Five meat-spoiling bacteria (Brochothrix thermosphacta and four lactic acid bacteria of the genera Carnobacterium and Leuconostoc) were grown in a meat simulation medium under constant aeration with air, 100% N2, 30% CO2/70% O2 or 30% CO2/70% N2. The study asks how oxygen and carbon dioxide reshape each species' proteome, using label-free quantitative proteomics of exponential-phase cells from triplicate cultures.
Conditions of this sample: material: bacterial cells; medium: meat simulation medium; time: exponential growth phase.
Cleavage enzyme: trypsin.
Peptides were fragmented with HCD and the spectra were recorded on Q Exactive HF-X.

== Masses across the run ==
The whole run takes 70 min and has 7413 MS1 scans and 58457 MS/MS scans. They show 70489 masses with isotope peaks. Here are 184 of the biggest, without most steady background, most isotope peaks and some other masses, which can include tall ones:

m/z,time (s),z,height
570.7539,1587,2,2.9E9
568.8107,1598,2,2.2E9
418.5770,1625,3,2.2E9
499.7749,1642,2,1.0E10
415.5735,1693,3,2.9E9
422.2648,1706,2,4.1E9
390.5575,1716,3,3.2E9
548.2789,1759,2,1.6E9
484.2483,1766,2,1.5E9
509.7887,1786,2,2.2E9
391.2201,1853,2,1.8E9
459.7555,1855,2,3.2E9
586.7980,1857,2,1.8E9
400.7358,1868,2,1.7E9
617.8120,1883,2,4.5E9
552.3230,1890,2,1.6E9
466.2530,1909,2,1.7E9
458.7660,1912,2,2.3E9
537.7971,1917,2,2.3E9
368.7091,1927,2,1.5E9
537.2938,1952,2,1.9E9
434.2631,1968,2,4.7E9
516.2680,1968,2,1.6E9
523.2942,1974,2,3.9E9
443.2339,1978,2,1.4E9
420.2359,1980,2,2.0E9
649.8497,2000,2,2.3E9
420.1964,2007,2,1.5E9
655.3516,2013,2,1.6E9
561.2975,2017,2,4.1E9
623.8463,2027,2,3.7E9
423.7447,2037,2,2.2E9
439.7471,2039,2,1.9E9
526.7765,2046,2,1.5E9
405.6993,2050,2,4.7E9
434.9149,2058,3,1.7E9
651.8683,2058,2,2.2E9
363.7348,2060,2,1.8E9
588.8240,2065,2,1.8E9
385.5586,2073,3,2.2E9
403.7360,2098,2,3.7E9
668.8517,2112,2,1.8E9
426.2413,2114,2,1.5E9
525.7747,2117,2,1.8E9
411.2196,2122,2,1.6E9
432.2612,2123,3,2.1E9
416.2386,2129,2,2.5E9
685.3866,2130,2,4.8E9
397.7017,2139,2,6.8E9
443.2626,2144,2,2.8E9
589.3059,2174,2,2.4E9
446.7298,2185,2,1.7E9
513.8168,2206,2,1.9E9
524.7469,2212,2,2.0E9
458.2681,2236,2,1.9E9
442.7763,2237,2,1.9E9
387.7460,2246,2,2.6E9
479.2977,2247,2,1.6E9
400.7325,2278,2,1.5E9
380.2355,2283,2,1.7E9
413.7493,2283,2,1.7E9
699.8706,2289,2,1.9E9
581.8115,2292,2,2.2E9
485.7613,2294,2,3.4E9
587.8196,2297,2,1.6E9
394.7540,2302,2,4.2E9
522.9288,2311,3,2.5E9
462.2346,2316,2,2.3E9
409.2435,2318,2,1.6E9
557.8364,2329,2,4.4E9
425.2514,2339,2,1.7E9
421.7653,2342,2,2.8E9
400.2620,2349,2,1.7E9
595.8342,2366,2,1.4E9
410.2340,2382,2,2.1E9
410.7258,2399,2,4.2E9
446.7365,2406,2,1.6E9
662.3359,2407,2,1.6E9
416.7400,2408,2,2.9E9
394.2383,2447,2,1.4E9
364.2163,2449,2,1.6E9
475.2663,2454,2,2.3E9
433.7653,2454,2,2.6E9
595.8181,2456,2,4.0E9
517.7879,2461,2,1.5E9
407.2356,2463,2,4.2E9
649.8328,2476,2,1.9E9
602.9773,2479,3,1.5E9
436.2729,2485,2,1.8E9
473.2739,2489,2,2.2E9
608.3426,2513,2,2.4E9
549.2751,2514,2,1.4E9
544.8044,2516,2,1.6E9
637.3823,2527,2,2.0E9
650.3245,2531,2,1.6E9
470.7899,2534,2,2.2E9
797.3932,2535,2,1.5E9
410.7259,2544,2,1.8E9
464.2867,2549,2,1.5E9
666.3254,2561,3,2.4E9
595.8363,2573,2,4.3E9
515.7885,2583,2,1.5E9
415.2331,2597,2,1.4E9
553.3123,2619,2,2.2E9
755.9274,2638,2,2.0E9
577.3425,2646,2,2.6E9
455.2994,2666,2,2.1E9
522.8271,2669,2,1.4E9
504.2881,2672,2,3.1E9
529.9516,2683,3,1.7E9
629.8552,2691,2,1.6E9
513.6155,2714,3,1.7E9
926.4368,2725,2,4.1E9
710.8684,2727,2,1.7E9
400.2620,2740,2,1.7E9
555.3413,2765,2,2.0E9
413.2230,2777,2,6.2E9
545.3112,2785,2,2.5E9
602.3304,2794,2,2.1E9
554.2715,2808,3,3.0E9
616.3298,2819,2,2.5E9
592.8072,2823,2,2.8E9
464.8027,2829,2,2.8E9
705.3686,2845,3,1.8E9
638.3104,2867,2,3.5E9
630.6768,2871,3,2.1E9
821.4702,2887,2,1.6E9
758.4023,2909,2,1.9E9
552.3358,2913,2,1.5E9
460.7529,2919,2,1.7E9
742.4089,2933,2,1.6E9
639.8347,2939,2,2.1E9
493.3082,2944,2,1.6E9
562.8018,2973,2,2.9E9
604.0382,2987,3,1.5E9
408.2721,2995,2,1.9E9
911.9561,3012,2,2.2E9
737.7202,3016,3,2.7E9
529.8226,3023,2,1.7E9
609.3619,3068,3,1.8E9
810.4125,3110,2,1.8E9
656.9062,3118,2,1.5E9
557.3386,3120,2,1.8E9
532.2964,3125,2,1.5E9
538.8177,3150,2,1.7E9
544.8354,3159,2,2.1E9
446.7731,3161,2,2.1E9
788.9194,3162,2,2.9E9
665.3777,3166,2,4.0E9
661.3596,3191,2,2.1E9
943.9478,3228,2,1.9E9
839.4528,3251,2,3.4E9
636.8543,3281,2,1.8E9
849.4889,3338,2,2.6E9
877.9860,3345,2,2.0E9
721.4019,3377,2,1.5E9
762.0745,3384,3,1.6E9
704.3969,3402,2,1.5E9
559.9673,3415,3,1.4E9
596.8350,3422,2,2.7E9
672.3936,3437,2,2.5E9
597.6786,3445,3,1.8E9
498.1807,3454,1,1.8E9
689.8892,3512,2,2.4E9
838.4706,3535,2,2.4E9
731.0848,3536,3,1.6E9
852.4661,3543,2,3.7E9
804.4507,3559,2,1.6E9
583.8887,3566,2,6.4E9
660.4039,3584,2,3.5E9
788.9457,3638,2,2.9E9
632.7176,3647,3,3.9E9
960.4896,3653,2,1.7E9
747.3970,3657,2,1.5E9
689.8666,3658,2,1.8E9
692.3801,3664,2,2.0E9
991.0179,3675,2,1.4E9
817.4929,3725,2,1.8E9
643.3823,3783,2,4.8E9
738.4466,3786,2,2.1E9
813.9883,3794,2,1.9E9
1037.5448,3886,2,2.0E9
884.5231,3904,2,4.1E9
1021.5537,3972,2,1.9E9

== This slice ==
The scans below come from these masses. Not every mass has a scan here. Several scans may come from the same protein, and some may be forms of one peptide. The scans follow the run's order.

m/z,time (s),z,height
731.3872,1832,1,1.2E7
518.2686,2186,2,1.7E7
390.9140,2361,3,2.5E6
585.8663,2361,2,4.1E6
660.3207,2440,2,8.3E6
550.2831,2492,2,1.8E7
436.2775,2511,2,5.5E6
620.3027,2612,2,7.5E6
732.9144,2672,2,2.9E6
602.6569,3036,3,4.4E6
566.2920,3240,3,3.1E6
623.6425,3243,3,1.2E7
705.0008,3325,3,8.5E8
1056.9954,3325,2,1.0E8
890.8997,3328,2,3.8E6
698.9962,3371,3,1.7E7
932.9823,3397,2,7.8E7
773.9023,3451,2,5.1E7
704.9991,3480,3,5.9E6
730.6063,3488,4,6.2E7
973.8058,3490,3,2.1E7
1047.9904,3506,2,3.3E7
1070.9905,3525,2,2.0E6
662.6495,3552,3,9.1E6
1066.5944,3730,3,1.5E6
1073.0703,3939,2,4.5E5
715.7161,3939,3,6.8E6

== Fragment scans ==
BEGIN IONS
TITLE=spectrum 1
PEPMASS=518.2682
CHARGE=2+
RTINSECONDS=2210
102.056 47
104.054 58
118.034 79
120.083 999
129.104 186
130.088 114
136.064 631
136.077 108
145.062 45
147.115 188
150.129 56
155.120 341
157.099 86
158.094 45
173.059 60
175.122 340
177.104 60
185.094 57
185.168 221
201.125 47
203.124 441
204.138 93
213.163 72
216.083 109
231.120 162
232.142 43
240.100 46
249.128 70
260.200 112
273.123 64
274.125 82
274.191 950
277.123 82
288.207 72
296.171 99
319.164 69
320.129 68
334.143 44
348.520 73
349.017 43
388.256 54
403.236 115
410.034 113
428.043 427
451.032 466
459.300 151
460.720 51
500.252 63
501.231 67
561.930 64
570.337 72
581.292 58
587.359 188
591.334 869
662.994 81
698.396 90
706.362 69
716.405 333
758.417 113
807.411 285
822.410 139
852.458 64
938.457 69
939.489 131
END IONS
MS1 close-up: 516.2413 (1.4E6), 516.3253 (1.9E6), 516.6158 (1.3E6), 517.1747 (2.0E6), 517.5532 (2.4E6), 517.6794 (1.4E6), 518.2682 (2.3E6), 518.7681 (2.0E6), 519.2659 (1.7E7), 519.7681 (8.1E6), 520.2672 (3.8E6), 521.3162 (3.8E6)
Possible identities: {"DGFEQAQLK": "very strong"}
Protein: High-affinity heme uptake system protein IsdE (isdE, A0A291KI21)
Ion assignments: 147.12 (y1+); 260.20 (y2+); 459.30 (y4+); 587.36 (y5+); 716.41 (y6+); 173.06 (b2+); 320.13 (b3+); 129.10 (y1-H2O+); 130.09 (y1-NH3+); 570.34 (y5-NH3+); 698.40 (y6-H2O+); 145.06 (a2+); 334.14 (internal GFE); 102.06 (immonium E); 120.08 (immonium F)
Probably co-isolated: VMTDPYVGR (2+, m/z 519.27): 175.12 (y1+); 231.12 (b2+); 232.14 (y2+); 591.33 (y5+); 706.36 (y6+); 807.41 (y7+); 938.46 (y8+)

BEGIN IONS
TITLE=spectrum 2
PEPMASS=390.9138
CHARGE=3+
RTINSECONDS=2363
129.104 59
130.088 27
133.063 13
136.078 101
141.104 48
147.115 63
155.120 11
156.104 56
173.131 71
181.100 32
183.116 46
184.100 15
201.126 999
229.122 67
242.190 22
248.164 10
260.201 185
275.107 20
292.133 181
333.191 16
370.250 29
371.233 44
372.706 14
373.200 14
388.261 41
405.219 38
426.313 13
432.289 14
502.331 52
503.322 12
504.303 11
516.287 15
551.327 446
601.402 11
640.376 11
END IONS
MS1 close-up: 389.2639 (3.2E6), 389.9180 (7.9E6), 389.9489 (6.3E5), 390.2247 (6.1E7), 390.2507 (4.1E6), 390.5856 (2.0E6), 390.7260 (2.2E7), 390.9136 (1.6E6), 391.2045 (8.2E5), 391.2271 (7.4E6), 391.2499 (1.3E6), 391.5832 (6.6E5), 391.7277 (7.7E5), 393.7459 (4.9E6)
Possible identities: {"SLKPDVVLATK": "moderate"}
Protein: High-affinity heme uptake system protein IsdE (isdE, A0A291KI21), if the peptide is right
Ion assignments: 147.12 (y1+); 248.16 (y2+); 432.29 (y4+); 201.13 (b2+); 640.38 (b6+); 129.10 (y1-H2O+); 130.09 (y1-NH3+); 183.12 (b2-H2O+); 504.30 (b10-NH3++); 173.13 (a2+); 242.19 (internal LK)

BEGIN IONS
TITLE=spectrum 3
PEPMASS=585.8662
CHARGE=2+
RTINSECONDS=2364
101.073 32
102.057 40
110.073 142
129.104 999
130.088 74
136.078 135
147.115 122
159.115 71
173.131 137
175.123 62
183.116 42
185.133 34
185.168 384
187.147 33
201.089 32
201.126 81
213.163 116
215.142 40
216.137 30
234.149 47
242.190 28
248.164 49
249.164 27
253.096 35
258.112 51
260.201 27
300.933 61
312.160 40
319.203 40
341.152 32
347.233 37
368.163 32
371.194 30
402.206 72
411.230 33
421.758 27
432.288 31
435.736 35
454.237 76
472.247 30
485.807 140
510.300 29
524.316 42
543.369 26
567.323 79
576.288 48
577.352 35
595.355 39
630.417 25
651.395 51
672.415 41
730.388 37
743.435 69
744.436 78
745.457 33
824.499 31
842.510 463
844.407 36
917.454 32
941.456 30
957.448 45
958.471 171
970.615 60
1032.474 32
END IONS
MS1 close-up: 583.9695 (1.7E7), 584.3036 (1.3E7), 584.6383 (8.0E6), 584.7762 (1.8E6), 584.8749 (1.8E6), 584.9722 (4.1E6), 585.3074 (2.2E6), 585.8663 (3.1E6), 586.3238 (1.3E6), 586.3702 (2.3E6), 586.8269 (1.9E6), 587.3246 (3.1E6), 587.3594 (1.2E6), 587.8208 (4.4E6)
Possible identities: {"SLKPDVVLATK": "very strong"}
Protein: High-affinity heme uptake system protein IsdE (isdE, A0A291KI21)
Ion assignments: 147.12 (y1+); 248.16 (y2+); 319.20 (y3+); 432.29 (y4+); 745.46 (y7+); 842.51 (y8+); 421.76 (y8++); 970.62 (y9+); 485.81 (y9++); 201.13 (b2+); 129.10 (y1-H2O+); 130.09 (y1-NH3+); 824.50 (y8-H2O+); 183.12 (b2-H2O+); 173.13 (a2+); 577.35 (p-NH3++); 312.16 (internal PDV); 411.23 (internal PDVV); 524.32 (internal PDVVL); 595.36 (internal PDVVLA)
Probably co-isolated: VINNYGYLSK (2+, m/z 585.82): 213.16 (b2+); 234.15 (y2+); 347.23 (y3+); 510.30 (y4+); 567.32 (y5+); 730.39 (y6+); 958.47 (y8+)

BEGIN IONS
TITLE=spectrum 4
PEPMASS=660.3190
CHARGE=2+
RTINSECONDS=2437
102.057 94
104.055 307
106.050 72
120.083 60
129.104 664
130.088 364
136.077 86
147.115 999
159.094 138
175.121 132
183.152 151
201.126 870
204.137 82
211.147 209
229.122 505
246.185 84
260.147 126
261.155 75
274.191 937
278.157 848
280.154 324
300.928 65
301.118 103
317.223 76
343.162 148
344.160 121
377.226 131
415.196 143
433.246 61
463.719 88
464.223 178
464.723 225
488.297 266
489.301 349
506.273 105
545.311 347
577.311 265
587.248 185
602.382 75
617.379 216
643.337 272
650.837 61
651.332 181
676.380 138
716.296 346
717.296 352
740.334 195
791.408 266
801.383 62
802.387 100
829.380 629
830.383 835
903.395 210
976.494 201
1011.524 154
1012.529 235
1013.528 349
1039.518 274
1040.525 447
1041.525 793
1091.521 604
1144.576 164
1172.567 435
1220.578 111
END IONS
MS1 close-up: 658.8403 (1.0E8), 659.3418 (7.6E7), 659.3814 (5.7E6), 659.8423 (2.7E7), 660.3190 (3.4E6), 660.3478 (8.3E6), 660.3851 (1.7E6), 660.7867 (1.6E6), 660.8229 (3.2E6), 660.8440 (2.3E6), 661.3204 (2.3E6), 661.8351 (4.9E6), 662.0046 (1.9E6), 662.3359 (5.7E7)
Possible identities: {"VEDGQDVAEMVK": "very strong"}
Protein: Aldo/keto reductase (pgoN, A0A1D2LJN4)
Ion assignments: 147.12 (y1+); 246.19 (y2+); 377.23 (y3+); 506.27 (y4+); 577.31 (y5+); 676.38 (y6+); 791.41 (y7+); 976.49 (y9+); 1091.52 (y10+); 229.12 (b2+); 129.10 (y1-H2O+); 130.09 (y1-NH3+); 201.13 (a2+); 301.12 (internal DGQ); 102.06 (immonium E); 104.06 (immonium M)
Probably co-isolated: REEGDELPIMK (2+, m/z 658.84): 278.16 (y2+); 488.30 (y4+); 587.25 (b5+); 716.30 (b6+); 829.38 (b7+); 1039.52 (b9+)

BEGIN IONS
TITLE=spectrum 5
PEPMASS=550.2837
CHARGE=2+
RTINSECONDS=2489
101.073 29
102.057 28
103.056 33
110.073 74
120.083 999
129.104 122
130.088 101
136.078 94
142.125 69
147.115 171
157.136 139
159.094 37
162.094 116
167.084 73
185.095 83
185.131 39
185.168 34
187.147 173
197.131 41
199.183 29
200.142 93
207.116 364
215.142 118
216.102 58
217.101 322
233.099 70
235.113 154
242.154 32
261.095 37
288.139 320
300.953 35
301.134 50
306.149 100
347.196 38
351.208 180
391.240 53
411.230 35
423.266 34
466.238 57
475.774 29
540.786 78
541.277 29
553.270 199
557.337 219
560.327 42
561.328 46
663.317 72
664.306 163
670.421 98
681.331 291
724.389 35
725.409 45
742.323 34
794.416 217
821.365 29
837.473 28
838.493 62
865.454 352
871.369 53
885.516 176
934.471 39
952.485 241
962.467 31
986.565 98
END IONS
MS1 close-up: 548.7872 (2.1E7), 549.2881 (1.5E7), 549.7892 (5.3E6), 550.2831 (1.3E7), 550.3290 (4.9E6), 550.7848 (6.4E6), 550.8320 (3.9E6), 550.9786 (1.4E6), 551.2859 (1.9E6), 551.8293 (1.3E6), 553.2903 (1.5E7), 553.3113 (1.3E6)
Possible identities: {"FSAIQSDGFK": "very strong"}
Protein: Cold-shock protein (cspC, A0A1D2KNC0)
Ion assignments: 147.12 (y1+); 351.21 (y3+); 466.24 (y4+); 553.27 (y5+); 681.33 (y6+); 794.42 (y7+); 865.45 (y8+); 952.49 (y9+); 235.11 (b2+); 306.15 (b3+); 129.10 (y1-H2O+); 130.09 (y1-NH3+); 663.32 (y6-H2O+); 664.31 (y6-NH3+); 934.47 (y9-H2O+); 217.10 (b2-H2O+); 288.14 (b3-H2O+); 207.12 (a2+); 541.28 (p-H2O++); 157.14 (internal AI-CO); 185.13 (internal AI); 216.10 (internal QS); 242.15 (internal IQ); 101.07 (immonium Q); 120.08 (immonium F)

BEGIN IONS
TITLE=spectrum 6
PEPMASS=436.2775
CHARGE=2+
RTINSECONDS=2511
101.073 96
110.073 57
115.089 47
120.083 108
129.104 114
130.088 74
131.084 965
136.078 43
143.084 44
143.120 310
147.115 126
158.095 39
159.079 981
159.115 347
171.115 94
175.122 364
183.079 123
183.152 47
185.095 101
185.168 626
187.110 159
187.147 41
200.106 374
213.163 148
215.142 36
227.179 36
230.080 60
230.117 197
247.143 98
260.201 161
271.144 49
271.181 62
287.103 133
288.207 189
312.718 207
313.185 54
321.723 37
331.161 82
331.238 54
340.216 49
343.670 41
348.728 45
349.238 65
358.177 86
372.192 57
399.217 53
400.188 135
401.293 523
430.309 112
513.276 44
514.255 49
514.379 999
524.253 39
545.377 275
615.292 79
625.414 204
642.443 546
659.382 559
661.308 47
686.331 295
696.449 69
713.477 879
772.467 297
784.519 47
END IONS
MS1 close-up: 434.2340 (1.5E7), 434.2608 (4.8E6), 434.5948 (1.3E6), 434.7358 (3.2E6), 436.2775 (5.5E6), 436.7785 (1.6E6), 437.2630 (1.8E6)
Possible identities: {"SAAQIILR": "very strong"}
Protein: Aldo/keto reductase (pgoN, A0A1D2LJN4)
Ion assignments: 175.12 (y1+); 288.21 (y2+); 401.29 (y3+); 514.38 (y4+); 642.44 (y5+); 321.72 (y5++); 713.48 (y6+); 784.52 (y7+); 159.08 (b2+); 230.12 (b3+); 358.18 (b4+); 158.10 (y1-NH3+); 271.18 (y2-NH3+); 625.41 (y5-NH3+); 696.45 (y6-NH3+); 348.73 (y6-NH3++); 131.08 (a2+); 115.09 (internal AA-CO); 143.08 (internal AA); 200.11 (internal AQ); 227.18 (internal II); 271.14 (internal AAQ); 101.07 (immonium Q)

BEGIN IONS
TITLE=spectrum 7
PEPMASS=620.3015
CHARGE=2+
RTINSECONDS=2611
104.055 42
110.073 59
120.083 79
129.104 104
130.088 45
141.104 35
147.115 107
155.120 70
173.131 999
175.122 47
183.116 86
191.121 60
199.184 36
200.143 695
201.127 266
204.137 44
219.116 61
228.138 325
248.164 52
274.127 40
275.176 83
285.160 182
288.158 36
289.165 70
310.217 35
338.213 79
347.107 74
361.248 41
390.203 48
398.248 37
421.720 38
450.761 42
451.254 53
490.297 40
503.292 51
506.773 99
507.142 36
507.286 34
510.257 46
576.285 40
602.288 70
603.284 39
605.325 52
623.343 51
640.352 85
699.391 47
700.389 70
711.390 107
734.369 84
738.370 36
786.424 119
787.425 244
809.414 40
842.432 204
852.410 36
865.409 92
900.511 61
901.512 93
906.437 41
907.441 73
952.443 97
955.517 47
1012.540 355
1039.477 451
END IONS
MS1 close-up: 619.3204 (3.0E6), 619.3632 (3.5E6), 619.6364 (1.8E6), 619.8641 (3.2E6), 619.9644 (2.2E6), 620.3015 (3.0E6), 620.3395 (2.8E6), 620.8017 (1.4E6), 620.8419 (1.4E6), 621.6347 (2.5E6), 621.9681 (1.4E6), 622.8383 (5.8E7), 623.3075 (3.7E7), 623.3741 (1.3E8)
Possible identities: {"SISSMEDEITK": "very strong"}
Protein: High-affinity heme uptake system protein IsdE (isdE, A0A291KI21)
Ion assignments: 147.12 (y1+); 248.16 (y2+); 361.25 (y3+); 490.30 (y4+); 605.33 (y5+); 734.37 (y6+); 865.41 (y7+); 952.44 (y8+); 1039.48 (y9+); 201.13 (b2+); 288.16 (b3+); 129.10 (y1-H2O+); 130.09 (y1-NH3+); 183.12 (b2-H2O+); 173.13 (a2+); 104.06 (immonium M)
Probably co-isolated: NIGIMAHIDAGK (2+, m/z 620.34): 204.14 (y2+); 228.14 (b2+); 275.18 (y3+); 285.16 (b3+); 390.20 (y4+); 398.25 (b4+); 503.29 (y5+); 640.35 (y6+); 711.39 (y7+); 842.43 (y8+); 955.52 (y9+); 1012.54 (y10+)

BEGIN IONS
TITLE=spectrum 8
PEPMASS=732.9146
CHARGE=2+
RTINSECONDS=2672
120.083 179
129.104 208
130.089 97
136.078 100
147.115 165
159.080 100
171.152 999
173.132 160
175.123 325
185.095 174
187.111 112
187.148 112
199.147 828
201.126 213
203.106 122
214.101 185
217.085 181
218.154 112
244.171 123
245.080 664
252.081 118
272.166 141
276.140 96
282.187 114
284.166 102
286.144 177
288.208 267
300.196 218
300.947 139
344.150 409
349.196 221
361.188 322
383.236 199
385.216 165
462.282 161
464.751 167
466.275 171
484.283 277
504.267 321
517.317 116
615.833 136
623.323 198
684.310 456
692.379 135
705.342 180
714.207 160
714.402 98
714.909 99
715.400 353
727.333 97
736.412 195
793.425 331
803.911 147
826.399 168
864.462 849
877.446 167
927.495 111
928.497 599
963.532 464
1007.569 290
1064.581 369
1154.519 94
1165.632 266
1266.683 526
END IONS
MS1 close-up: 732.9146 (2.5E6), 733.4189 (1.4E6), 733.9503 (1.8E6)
Possible identities: {"VVTTTVATTEIMAK": "very strong"}
Protein: High-affinity heme uptake system protein IsdE (isdE, A0A291KI21)
Ion assignments: 147.12 (y1+); 218.15 (y2+); 349.20 (y3+); 462.28 (y4+); 692.38 (y6+); 793.43 (y7+); 864.46 (y8+); 963.53 (y9+); 1064.58 (y10+); 1165.63 (y11+); 1266.68 (y12+); 199.15 (b2+); 300.20 (b3+); 129.10 (y1-H2O+); 130.09 (y1-NH3+); 201.13 (y2-NH3+); 282.19 (b3-H2O+); 383.24 (b4-H2O+); 484.28 (b5-H2O+); 171.15 (a2+); 185.10 (internal TT-H2O); 203.11 (internal TT); 272.17 (internal TVA)

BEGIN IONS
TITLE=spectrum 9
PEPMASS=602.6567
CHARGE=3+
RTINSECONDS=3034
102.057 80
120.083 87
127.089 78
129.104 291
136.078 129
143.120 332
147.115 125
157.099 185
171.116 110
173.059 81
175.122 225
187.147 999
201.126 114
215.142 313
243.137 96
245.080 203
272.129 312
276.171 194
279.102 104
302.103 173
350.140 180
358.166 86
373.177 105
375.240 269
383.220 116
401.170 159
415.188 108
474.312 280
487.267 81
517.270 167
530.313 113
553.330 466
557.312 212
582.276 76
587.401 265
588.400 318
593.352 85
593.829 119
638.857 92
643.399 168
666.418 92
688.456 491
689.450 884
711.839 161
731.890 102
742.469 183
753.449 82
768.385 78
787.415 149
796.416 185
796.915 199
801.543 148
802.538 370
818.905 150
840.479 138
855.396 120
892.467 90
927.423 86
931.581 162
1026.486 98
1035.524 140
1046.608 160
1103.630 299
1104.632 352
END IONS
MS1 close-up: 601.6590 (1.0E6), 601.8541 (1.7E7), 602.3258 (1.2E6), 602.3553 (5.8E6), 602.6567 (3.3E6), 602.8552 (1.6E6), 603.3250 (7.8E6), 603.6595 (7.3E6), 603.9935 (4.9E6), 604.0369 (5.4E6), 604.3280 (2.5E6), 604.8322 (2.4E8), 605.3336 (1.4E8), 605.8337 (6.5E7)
Possible identities: {"TLEADLKDGFEQAQLK": "strong"}
Protein: High-affinity heme uptake system protein IsdE (isdE, A0A291KI21)
Ion assignments: 147.12 (y1+); 1035.52 (y9+); 638.86 (y11++); 731.89 (y13++); 796.42 (y14++); 215.14 (b2+); 129.10 (y1-H2O+); 787.42 (y14-H2O++); 187.15 (a2+); 102.06 (immonium E); 120.08 (immonium F); 796.92 (y14++ M+1)
Probably co-isolated: VGDELTLVVTR (2+, m/z 601.35): 157.10 (b2+); 175.12 (y1+); 272.13 (b3+); 276.17 (y2+); 375.24 (y3+); 401.17 (b4+); 474.31 (y4+)

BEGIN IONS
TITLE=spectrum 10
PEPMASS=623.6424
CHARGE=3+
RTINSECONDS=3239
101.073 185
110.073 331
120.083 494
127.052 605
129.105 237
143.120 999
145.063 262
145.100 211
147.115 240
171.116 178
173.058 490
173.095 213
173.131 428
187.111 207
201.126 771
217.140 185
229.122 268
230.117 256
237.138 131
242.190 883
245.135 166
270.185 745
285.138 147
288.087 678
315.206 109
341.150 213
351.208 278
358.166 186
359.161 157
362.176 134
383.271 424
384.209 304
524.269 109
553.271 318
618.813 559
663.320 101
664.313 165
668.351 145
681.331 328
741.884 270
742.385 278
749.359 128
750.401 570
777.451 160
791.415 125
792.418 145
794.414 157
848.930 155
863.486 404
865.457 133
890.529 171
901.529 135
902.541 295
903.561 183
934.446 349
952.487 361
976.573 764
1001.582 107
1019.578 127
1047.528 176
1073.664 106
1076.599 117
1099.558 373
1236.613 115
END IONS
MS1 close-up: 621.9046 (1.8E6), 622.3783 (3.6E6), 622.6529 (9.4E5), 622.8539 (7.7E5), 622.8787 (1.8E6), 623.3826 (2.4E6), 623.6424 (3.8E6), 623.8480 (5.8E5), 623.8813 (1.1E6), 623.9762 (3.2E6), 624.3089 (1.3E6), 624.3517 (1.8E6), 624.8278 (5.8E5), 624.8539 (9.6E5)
Against scan 5, the neutral mass is about 769.35 Da heavier. Recurring here: scan 5's y1+, y3+, y5+, y6+, y7+, y8+ and y9+.
Possible identities: {"GDDVFVHFSAIQSDGFK": "very strong"}
Protein: Cold-shock protein (cspC, A0A1D2KNC0)
Ion assignments: 147.12 (y1+); 351.21 (y3+); 553.27 (y5+); 681.33 (y6+); 794.41 (y7+); 865.46 (y8+); 952.49 (y9+); 1099.56 (y10+); 1236.61 (y11+); 618.81 (y11++); 668.35 (y12++); 741.88 (y13++); 791.42 (y14++); 848.93 (y15++); 173.06 (b2+); 288.09 (b3+); 129.11 (y1-H2O+); 663.32 (y6-H2O+); 145.06 (a2+); 362.18 (internal DVF); 384.21 (internal FVH); 101.07 (immonium Q); 110.07 (immonium H); 120.08 (immonium F); 742.39 (y13++ M+1)

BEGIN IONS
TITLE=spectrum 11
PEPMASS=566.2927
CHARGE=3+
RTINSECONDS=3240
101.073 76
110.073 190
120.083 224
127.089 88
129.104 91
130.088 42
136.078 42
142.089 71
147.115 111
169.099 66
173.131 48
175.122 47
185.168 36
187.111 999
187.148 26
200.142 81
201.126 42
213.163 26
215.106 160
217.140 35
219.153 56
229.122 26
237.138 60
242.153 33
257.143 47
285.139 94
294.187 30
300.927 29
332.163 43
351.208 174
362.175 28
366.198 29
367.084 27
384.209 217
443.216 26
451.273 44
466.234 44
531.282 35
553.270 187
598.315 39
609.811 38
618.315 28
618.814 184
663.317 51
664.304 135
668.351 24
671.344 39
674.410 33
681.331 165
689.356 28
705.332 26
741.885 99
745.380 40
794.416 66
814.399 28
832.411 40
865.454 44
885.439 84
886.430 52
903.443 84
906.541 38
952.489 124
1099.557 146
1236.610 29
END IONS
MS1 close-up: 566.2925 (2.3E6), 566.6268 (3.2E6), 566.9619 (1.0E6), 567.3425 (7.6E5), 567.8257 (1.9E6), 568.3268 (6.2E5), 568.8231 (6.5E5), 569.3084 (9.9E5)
Against scan 10, the neutral mass is about 172.05 Da lighter. Shared peaks include that scan's y7+, y8+, y9+, y10+, y11+, y11++, y12++ and y13++.
Possible identities: {"DVFVHFSAIQSDGFK": "very strong"}
Protein: Cold-shock protein (cspC, A0A1D2KNC0)
Ion assignments: 147.12 (y1+); 294.19 (y2+); 351.21 (y3+); 466.23 (y4+); 553.27 (y5+); 681.33 (y6+); 794.42 (y7+); 865.45 (y8+); 952.49 (y9+); 1099.56 (y10+); 1236.61 (y11+); 618.81 (y11++); 668.35 (y12++); 741.89 (y13++); 215.11 (b2+); 362.18 (b3+); 745.38 (b6+); 832.41 (b7+); 903.44 (b8+); 129.10 (y1-H2O+); 130.09 (y1-NH3+); 663.32 (y6-H2O+); 664.30 (y6-NH3+); 332.16 (y6-H2O++); 609.81 (y11-H2O++); 814.40 (b7-H2O+); 885.44 (b8-H2O+); 187.11 (a2+); 237.14 (internal VH); 242.15 (internal IQ); 257.14 (internal HF-CO); 285.14 (internal HF); 384.21 (internal FVH); 531.28 (internal FVHF); 101.07 (immonium Q); 110.07 (immonium H); 120.08 (immonium F)

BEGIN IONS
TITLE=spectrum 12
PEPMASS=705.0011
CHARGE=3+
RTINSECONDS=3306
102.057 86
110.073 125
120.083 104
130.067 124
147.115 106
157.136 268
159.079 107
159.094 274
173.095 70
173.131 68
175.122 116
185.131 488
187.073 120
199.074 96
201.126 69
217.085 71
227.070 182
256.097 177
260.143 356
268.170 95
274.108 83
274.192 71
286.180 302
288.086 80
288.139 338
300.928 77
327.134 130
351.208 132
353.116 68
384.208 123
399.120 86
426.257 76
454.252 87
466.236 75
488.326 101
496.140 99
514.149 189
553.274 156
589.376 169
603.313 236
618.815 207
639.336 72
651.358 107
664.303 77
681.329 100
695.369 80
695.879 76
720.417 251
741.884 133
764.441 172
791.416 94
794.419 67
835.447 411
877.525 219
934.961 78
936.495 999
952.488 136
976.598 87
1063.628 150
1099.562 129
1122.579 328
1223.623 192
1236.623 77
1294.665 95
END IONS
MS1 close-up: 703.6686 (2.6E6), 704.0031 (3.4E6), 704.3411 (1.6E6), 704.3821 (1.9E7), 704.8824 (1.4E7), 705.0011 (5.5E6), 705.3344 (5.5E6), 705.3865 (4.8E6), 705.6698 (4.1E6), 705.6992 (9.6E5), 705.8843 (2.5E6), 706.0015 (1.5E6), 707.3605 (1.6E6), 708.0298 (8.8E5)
Relative to scan 10, the neutral mass is about 244.08 Da heavier. Recurring here: scan 10's y6+, y7+, y9+, y10+, y11+, y11++, y13++ and y14++.
Possible identities: {"EDGDDVFVHFSAIQSDGFK": "very strong"}
Protein: Cold-shock protein (cspC, A0A1D2KNC0)
Ion assignments: 147.12 (y1+); 351.21 (y3+); 466.24 (y4+); 553.27 (y5+); 681.33 (y6+); 794.42 (y7+); 952.49 (y9+); 1099.56 (y10+); 1236.62 (y11+); 618.82 (y11++); 741.88 (y13++); 791.42 (y14++); 934.96 (y17++); 664.30 (y6-NH3+); 227.07 (b2-H2O+); 399.12 (b4-H2O+); 514.15 (b5-H2O+); 102.06 (a1+); 217.09 (a2+); 274.11 (a3+); 288.09 (internal DGD); 384.21 (internal FVH); 110.07 (immonium H); 120.08 (immonium F)
Probably co-isolated: DASASVILNNLYK (2+, m/z 704.39): 187.07 (b2+); 651.36 (y5+); 764.44 (y6+); 877.53 (y7+); 976.60 (y8+); 1063.63 (y9+)

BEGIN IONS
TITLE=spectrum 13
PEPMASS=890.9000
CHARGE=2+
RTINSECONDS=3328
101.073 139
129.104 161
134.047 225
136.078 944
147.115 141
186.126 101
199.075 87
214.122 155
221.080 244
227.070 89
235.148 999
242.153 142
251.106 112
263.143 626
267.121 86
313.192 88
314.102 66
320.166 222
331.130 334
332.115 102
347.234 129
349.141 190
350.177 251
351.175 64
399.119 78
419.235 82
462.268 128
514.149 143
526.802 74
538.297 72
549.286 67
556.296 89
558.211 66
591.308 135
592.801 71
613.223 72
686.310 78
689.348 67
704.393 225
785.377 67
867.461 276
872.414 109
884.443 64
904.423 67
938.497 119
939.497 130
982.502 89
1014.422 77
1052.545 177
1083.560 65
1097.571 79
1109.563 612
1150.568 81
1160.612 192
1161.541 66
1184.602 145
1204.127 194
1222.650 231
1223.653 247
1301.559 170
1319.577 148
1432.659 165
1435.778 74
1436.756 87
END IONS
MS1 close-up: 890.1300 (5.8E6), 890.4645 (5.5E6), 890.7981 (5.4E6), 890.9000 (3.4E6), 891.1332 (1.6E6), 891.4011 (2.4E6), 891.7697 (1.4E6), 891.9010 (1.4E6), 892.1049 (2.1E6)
Against scan 12, this peptide measures about 332.20 Da lighter. Moved by the same mass: scan 12's y5+ to 221.08 (y2+ here), y6+ to 349.14 (y3+ here), y11+ to 904.42 (y8+ here).
Possible identities: {"EDGDDVFVHFSAIQSD": "strong"}
Protein: Cold-shock protein (cspC, A0A1D2KNC0)
Ion assignments: 134.05 (y1+); 221.08 (y2+); 349.14 (y3+); 904.42 (y8+); 1150.57 (y10+); 1014.42 (b9+); 1319.58 (b12+); 1432.66 (b13+); 331.13 (y3-H2O+); 332.12 (y3-NH3+); 227.07 (b2-H2O+); 399.12 (b4-H2O+); 514.15 (b5-H2O+); 613.22 (b6-H2O+); 1301.56 (b12-H2O+); 101.07 (immonium Q)

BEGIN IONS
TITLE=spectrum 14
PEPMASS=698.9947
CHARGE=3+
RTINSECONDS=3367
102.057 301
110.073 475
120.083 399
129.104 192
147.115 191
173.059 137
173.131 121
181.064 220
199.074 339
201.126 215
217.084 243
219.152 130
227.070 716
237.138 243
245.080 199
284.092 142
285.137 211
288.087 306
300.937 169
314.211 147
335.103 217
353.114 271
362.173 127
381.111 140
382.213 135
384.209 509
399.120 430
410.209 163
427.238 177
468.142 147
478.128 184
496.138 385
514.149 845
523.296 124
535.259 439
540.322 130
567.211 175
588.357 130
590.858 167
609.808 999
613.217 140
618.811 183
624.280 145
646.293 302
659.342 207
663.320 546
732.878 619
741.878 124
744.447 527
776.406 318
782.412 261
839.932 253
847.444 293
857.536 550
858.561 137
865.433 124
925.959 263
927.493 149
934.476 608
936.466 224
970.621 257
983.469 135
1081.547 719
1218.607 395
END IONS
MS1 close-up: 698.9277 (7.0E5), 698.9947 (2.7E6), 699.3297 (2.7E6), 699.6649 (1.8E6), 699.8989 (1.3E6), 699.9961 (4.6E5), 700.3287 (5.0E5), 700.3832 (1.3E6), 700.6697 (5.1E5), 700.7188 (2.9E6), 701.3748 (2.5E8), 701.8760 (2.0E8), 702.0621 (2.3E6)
Possible identities: unassigned

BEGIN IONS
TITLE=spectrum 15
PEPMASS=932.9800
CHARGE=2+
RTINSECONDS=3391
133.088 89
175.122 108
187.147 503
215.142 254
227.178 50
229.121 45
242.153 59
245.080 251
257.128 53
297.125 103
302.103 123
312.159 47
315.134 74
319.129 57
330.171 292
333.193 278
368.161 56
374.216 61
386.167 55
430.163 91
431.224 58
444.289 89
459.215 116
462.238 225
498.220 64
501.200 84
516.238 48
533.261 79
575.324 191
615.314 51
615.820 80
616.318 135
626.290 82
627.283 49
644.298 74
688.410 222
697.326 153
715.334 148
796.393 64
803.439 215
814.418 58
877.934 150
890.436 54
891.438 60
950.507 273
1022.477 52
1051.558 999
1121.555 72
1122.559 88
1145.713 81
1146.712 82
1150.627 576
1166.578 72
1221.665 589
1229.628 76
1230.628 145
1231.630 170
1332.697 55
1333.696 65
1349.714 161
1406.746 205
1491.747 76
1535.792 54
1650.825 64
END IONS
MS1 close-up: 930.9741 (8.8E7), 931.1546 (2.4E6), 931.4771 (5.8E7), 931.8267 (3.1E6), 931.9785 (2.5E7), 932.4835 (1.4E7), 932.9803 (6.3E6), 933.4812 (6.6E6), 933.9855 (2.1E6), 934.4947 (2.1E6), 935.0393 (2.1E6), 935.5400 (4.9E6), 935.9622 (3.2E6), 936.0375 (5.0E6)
Possible identities: {"TLDEGQAVTFDIIEGTR": "very strong"}
Protein: a variant or close relative of Cold-shock protein (cspC, A0A1D2KNC0)
Ion assignments: 175.12 (y1+); 333.19 (y3+); 462.24 (y4+); 575.32 (y5+); 688.41 (y6+); 803.44 (y7+); 950.51 (y8+); 1051.56 (y9+); 1150.63 (y10+); 1221.67 (y11+); 1349.71 (y12+); 1406.75 (y13+); 1535.79 (y14+); 1650.83 (y15+); 215.14 (b2+); 330.17 (b3+); 459.22 (b4+); 516.24 (b5+); 644.30 (b6+); 715.33 (b7+); 1332.70 (y12-NH3+); 312.16 (b3-H2O+); 626.29 (b6-H2O+); 697.33 (b7-H2O+); 796.39 (b8-H2O+); 187.15 (a2+); 227.18 (internal II); 229.12 (internal LD); 245.08 (internal DE); 257.13 (internal GQA); 297.13 (internal EGQ-H2O); 302.10 (internal DEG); 315.13 (internal EGQ); 430.16 (internal DEGQ); 1333.70 (y12-NH3+ M+1)

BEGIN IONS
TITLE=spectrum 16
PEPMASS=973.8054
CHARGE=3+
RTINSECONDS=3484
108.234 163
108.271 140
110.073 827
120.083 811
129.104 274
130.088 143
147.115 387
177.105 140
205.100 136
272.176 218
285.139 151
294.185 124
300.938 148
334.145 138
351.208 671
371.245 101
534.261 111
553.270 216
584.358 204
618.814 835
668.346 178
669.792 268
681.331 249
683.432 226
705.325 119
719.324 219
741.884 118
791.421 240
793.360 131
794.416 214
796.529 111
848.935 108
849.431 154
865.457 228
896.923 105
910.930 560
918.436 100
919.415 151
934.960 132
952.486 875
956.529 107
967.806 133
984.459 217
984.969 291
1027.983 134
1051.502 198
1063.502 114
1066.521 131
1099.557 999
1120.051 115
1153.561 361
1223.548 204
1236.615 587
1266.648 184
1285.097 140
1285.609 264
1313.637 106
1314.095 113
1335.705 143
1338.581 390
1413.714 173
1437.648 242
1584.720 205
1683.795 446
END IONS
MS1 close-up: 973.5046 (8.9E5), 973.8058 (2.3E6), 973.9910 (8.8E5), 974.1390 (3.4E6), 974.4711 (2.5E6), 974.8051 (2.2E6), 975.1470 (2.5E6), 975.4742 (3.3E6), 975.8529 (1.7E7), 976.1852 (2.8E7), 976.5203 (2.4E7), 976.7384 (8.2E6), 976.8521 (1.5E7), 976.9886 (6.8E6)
Compared with scan 12, the neutral mass is about 806.41 Da heavier. Recurring here: that scan's y7+, y9+, y10+, y11+, y11++, y13++, y14++ and y17++.
Possible identities: {"GFGFIEREDGDDVFVHFSAIQSDGFK": "very strong"}
Protein: Cold-shock protein (cspC, A0A1D2KNC0)
Ion assignments: 147.12 (y1+); 294.19 (y2+); 351.21 (y3+); 553.27 (y5+); 681.33 (y6+); 794.42 (y7+); 865.46 (y8+); 952.49 (y9+); 1099.56 (y10+); 1236.62 (y11+); 618.81 (y11++); 668.35 (y12++); 741.88 (y13++); 791.42 (y14++); 848.94 (y15++); 934.96 (y17++); 205.10 (b2+); 1051.50 (b9+); 1223.55 (b11+); 1338.58 (b12+); 669.79 (b12++); 1437.65 (b13+); 719.32 (b13++); 1584.72 (b14+); 1683.80 (b15+); 910.93 (b16++); 984.46 (b17++); 1027.98 (b18++); 1063.50 (b19++); 1120.05 (b20++); 1285.10 (b23++); 129.10 (y1-H2O+); 130.09 (y1-NH3+); 177.11 (a2+); 967.81 (p-H2O+++); 285.14 (internal HF); 110.07 (immonium H); 120.08 (immonium F); 849.43 (y15++ M+1); 984.97 (b17++ M+1); 1285.61 (b23++ M+1)

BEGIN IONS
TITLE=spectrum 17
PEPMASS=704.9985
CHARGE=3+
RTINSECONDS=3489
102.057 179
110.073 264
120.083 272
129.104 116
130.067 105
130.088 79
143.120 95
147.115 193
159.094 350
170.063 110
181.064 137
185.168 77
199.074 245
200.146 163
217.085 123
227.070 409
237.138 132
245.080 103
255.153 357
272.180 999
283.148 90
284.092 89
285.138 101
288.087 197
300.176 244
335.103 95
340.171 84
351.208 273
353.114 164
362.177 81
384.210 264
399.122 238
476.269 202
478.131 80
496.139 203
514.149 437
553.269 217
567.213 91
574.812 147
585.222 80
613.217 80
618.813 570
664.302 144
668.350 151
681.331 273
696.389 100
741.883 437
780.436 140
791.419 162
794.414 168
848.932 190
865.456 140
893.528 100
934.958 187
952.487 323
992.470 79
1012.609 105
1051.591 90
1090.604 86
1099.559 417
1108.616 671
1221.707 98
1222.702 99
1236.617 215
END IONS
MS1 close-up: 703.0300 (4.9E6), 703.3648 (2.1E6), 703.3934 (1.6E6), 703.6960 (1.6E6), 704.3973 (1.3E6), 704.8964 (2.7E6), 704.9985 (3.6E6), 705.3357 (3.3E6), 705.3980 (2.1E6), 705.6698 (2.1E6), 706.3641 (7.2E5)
The same precursor as scan 12, but 3 min later. Recurring here: scan 12's y7+, y9+, y10+, y11+, y11++, y13++, y14++ and y17++.
Possible identities: {"EDGDDVFVHFSAIQSDGFK": "very strong"}
Protein: Cold-shock protein (cspC, A0A1D2KNC0)
Ion assignments: 147.12 (y1+); 351.21 (y3+); 553.27 (y5+); 681.33 (y6+); 794.41 (y7+); 865.46 (y8+); 952.49 (y9+); 1099.56 (y10+); 1236.62 (y11+); 618.81 (y11++); 668.35 (y12++); 741.88 (y13++); 791.42 (y14++); 848.93 (y15++); 934.96 (y17++); 992.47 (y18++); 245.08 (b2+); 129.10 (y1-H2O+); 130.09 (y1-NH3+); 664.30 (y6-NH3+); 227.07 (b2-H2O+); 284.09 (b3-H2O+); 399.12 (b4-H2O+); 514.15 (b5-H2O+); 613.22 (b6-H2O+); 102.06 (a1+); 217.09 (a2+); 237.14 (internal VH); 285.14 (internal HF); 288.09 (internal DGD); 362.18 (internal DVF); 384.21 (internal FVH); 110.07 (immonium H); 120.08 (immonium F)
Probably co-isolated: WLGGTLTNFGTIK (2+, m/z 704.40): 300.18 (b2+); 780.44 (y7+); 893.53 (y8+); 1051.59 (y10+); 1108.62 (y11+); 1221.71 (y12+)

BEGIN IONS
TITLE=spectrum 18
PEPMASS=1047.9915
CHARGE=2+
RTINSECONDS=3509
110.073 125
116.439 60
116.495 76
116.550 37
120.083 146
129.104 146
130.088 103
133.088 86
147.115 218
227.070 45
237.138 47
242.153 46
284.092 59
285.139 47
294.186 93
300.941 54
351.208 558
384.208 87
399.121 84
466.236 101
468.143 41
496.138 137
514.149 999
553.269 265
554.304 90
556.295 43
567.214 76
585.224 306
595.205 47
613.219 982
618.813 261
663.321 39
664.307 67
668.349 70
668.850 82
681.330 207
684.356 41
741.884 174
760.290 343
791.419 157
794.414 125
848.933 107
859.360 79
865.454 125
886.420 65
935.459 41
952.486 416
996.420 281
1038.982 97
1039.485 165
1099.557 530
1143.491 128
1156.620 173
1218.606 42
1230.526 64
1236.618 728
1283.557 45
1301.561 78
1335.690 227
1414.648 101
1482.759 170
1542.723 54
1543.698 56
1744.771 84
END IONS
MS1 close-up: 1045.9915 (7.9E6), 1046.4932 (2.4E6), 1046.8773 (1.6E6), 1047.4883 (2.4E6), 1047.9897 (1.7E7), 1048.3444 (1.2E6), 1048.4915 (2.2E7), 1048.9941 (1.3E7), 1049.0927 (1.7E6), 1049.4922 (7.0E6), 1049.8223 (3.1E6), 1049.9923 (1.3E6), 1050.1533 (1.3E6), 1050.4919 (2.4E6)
Relative to scan 17, the neutral mass is about 18.01 Da lighter. The peaks in common include that scan's y9+, y10+, y11+, y11++, y12++, y13++, y14++ and y15++. Moved by the same mass: that scan's b2+ to 227.07.
Possible identities: {"[Glu->pyro-Glu]-EDGDDVFVHFSAIQSDGFK": "moderate"}
Protein: Cold-shock protein (cspC, A0A1D2KNC0), if the peptide is right
Ion assignments: 147.12 (y1+); 294.19 (y2+); 351.21 (y3+); 466.24 (y4+); 553.27 (y5+); 681.33 (y6+); 794.41 (y7+); 865.45 (y8+); 952.49 (y9+); 1099.56 (y10+); 1236.62 (y11+); 618.81 (y11++); 1335.69 (y12+); 668.35 (y12++); 1482.76 (y13+); 741.88 (y13++); 791.42 (y14++); 848.93 (y15++); 227.07 (b2+); 284.09 (b3+); 399.12 (b4+); 514.15 (b5+); 613.22 (b6+); 760.29 (b7+); 859.36 (b8+); 996.42 (b9+); 1143.49 (b10+); 1230.53 (b11+); 1301.56 (b12+); 1414.65 (b13+); 1744.77 (b16+); 129.10 (y1-H2O+); 130.09 (y1-NH3+); 663.32 (y6-H2O+); 664.31 (y6-NH3+); 935.46 (y9-NH3+); 1218.61 (y11-H2O+); 496.14 (b5-H2O+); 595.21 (b6-H2O+); 1283.56 (b12-H2O+); 585.22 (a6+); 1038.98 (p-H2O++); 1039.49 (p-NH3++); 237.14 (internal VH); 242.15 (internal IQ); 285.14 (internal HF); 384.21 (internal FVH); 110.07 (immonium H); 120.08 (immonium F); 668.85 (y12++ M+1)

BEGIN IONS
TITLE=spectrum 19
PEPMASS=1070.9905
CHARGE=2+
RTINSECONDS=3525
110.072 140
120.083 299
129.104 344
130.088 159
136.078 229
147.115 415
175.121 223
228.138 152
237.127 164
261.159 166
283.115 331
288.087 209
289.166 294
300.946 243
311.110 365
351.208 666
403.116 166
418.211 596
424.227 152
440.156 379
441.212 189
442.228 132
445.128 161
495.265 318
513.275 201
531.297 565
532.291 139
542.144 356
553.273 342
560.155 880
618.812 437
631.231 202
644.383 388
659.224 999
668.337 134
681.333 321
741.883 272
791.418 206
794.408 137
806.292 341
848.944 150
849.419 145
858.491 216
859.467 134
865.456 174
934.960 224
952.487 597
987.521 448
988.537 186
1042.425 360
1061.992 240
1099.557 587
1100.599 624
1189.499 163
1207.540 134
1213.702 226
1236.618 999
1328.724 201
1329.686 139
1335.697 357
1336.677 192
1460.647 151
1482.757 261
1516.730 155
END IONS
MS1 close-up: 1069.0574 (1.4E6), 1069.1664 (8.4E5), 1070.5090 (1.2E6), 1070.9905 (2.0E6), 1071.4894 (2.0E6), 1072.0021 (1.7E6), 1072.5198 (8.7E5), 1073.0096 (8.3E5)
Against scan 12, the neutral mass is about 27.98 Da heavier. Shared peaks include scan 12's y7+, y9+, y10+, y11+, y11++, y13++, y14++ and y17++.
Possible identities: {"[Formyl]-EDGDDVFVHFSAIQSDGFK": "strong"}
Protein: Cold-shock protein (cspC, A0A1D2KNC0)
Ion assignments: 147.12 (y1+); 351.21 (y3+); 553.27 (y5+); 681.33 (y6+); 794.41 (y7+); 865.46 (y8+); 952.49 (y9+); 1099.56 (y10+); 1236.62 (y11+); 618.81 (y11++); 1335.70 (y12+); 1482.76 (y13+); 741.88 (y13++); 791.42 (y14++); 934.96 (y17++); 445.13 (b4+); 560.16 (b5+); 659.22 (b6+); 806.29 (b7+); 1042.43 (b9+); 1189.50 (b10+); 1460.65 (b13+); 129.10 (y1-H2O+); 130.09 (y1-NH3+); 542.14 (b5-H2O+); 631.23 (a6+); 1061.99 (p-H2O++); 288.09 (internal DGD); 403.12 (internal DGDD); 110.07 (immonium H); 120.08 (immonium F)

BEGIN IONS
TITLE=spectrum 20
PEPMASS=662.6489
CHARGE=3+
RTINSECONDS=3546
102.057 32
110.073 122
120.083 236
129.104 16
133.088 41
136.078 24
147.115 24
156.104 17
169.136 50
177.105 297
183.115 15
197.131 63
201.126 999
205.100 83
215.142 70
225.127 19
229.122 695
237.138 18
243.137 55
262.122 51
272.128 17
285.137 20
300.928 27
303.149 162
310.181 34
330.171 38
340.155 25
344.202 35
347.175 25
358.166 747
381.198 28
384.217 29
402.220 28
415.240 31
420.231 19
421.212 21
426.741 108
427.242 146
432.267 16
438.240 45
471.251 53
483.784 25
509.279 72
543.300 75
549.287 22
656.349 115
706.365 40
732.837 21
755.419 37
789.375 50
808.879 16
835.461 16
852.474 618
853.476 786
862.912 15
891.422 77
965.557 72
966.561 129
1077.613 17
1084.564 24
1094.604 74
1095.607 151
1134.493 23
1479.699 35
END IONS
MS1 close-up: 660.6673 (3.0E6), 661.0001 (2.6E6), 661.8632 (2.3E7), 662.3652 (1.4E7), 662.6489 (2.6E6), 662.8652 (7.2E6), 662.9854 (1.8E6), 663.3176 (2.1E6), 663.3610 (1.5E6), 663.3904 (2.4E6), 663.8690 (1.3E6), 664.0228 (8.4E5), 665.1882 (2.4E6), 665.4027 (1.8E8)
Possible identities: {"GFGFIEREDGDDVFVHF": "strong"}
Protein: Cold-shock protein (cspC, A0A1D2KNC0)
Ion assignments: 303.15 (y2+); 402.22 (y3+); 549.29 (y4+); 732.84 (y12++); 789.38 (y13++); 862.91 (y14++); 891.42 (y15++); 205.10 (b2+); 262.12 (b3+); 285.14 (y2-H2O+); 177.11 (a2+); 102.06 (immonium E); 110.07 (immonium H); 120.08 (immonium F)

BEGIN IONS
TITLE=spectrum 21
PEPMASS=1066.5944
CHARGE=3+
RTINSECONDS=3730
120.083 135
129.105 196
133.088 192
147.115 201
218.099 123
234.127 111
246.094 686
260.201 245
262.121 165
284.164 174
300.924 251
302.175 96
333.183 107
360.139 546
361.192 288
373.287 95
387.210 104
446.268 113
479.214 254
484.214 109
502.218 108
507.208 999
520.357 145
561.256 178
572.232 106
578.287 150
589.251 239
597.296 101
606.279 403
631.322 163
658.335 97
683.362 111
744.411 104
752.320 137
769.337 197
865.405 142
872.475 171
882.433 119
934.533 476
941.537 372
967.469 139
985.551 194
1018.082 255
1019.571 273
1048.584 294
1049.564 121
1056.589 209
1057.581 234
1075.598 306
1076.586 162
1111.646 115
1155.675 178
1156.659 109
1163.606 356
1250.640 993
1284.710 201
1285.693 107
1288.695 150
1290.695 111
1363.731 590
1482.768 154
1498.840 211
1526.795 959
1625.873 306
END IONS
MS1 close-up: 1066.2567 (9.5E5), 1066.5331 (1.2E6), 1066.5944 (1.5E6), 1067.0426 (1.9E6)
Possible identities: not identified

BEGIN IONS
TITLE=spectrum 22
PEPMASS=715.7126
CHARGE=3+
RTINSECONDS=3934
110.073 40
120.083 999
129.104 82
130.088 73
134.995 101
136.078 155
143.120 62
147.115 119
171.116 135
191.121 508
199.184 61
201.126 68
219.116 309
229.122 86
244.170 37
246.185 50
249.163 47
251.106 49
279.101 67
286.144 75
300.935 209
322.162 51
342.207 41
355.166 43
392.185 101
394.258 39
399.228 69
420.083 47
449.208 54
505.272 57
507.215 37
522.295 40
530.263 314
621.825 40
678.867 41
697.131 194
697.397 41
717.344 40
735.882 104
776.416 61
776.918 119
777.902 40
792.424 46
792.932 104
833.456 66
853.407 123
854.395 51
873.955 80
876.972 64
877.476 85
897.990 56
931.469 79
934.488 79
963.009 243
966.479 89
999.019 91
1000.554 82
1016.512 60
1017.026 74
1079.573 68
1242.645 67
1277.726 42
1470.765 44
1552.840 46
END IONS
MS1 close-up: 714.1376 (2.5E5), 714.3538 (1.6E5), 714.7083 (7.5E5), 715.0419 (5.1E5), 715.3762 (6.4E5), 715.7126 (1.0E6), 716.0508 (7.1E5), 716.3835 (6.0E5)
Possible identities: {"LGLDYLDLYLIHWPGNDK": "strong"}
Protein: Aldo/keto reductase (pgoN, A0A1D2LJN4)
Ion assignments: 147.12 (y1+); 530.26 (y5+); 853.41 (y7+); 966.48 (y8+); 1079.57 (y9+); 1242.65 (y10+); 621.83 (y10++); 1470.77 (y12+); 735.88 (y12++); 792.42 (y13++); 873.96 (y14++); 931.47 (y15++); 1016.51 (y17++); 171.12 (b2+); 399.23 (b4+); 129.10 (y1-H2O+); 130.09 (y1-NH3+); 143.12 (a2+); 286.14 (internal GLD); 342.21 (internal LDL); 392.19 (internal LDY); 449.21 (internal GLDY); 505.27 (internal LDYL); 507.22 (internal DYLD); 110.07 (immonium H); 136.08 (immonium Y)

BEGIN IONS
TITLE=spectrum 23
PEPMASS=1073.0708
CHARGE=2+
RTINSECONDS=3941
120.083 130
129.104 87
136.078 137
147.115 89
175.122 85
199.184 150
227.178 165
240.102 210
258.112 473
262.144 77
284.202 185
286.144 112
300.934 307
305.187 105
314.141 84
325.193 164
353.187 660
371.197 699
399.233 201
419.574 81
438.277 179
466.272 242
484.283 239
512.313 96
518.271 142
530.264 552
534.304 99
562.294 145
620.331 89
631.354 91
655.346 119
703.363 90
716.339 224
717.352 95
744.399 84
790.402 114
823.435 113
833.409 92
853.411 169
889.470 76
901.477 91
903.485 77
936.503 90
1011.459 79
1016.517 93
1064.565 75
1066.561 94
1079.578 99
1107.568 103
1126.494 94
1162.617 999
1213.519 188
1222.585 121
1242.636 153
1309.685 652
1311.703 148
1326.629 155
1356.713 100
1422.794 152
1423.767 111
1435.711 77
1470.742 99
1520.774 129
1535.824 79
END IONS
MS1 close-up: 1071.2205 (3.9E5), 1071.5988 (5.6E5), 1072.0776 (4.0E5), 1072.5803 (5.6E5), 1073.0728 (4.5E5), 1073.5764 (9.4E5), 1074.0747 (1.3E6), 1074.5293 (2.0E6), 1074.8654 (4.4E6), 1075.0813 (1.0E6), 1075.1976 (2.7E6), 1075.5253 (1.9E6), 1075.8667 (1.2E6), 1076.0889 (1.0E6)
Same neutral mass as scan 22, at another charge and at about the same time. Shared peaks include scan 22's b4+, y1+, y5+, y7+, y9+, y10+, y12+ and y17++.
Possible identities: {"LGLDYLDLYLIHWPGNDK": "very strong"}
Protein: Aldo/keto reductase (pgoN, A0A1D2LJN4)
Ion assignments: 147.12 (y1+); 262.14 (y2+); 530.26 (y5+); 716.34 (y6+); 853.41 (y7+); 1079.58 (y9+); 1242.64 (y10+); 1470.74 (y12+); 1016.52 (y17++); 284.20 (b3+); 399.23 (b4+); 562.29 (b5+); 790.40 (b7+); 903.49 (b8+); 1066.56 (b9+); 129.10 (y1-H2O+); 1064.57 (p-NH3++); 286.14 (internal GLD); 136.08 (immonium Y)

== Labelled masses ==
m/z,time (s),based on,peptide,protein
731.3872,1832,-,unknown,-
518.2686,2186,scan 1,DGFEQAQLK,isdE
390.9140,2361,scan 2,SLKPDVVLATK (uncertain),"isdE, if the peptide is right"
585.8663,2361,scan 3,SLKPDVVLATK,isdE
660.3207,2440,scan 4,VEDGQDVAEMVK,pgoN
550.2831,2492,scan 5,FSAIQSDGFK,cspC
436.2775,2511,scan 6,SAAQIILR,pgoN
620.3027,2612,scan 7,SISSMEDEITK,isdE
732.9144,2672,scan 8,VVTTTVATTEIMAK,isdE
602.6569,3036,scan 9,TLEADLKDGFEQAQLK,isdE
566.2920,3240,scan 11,DVFVHFSAIQSDGFK,cspC
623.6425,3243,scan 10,GDDVFVHFSAIQSDGFK,cspC
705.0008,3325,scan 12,EDGDDVFVHFSAIQSDGFK,cspC
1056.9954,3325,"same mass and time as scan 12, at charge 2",EDGDDVFVHFSAIQSDGFK,cspC
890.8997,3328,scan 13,EDGDDVFVHFSAIQSD,cspC
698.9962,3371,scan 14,unknown,-
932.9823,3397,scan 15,TLDEGQAVTFDIIEGTR,a variant or close relative of cspC
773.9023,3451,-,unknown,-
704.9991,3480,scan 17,EDGDDVFVHFSAIQSDGFK,cspC
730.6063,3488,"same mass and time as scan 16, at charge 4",GFGFIEREDGDDVFVHFSAIQSDGFK,cspC
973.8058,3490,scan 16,GFGFIEREDGDDVFVHFSAIQSDGFK,cspC
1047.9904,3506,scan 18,[Glu->pyro-Glu]-EDGDDVFVHFSAIQSDGFK (uncertain),"cspC, if the peptide is right"
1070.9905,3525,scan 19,[Formyl]-EDGDDVFVHFSAIQSDGFK,cspC
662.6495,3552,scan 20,GFGFIEREDGDDVFVHF,cspC
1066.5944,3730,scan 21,unknown,-
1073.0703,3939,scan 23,LGLDYLDLYLIHWPGNDK,pgoN
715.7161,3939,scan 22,LGLDYLDLYLIHWPGNDK,pgoN

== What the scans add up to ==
- Scans 1, 3, 7, 8 and 9: 5 peptides of High-affinity heme uptake system protein IsdE (isdE, A0A291KI21). These scans cover residues 53-66, 104-130 and 138-148 of its 306 residues. Scan 2 may belong here too.
- Scans 4, 6, 22 and 23: 3 peptides of Aldo/keto reductase (pgoN, A0A1D2LJN4). These scans cover residues 27-38, 105-122 and 217-224 of its 281 residues.
- Scans 5, 10, 11, 12, 13, 15, 16, 17, 19 and 20: 8 peptides of Cold-shock protein (cspC, A0A1D2KNC0) or of its close relatives. Scan 18 may belong here too.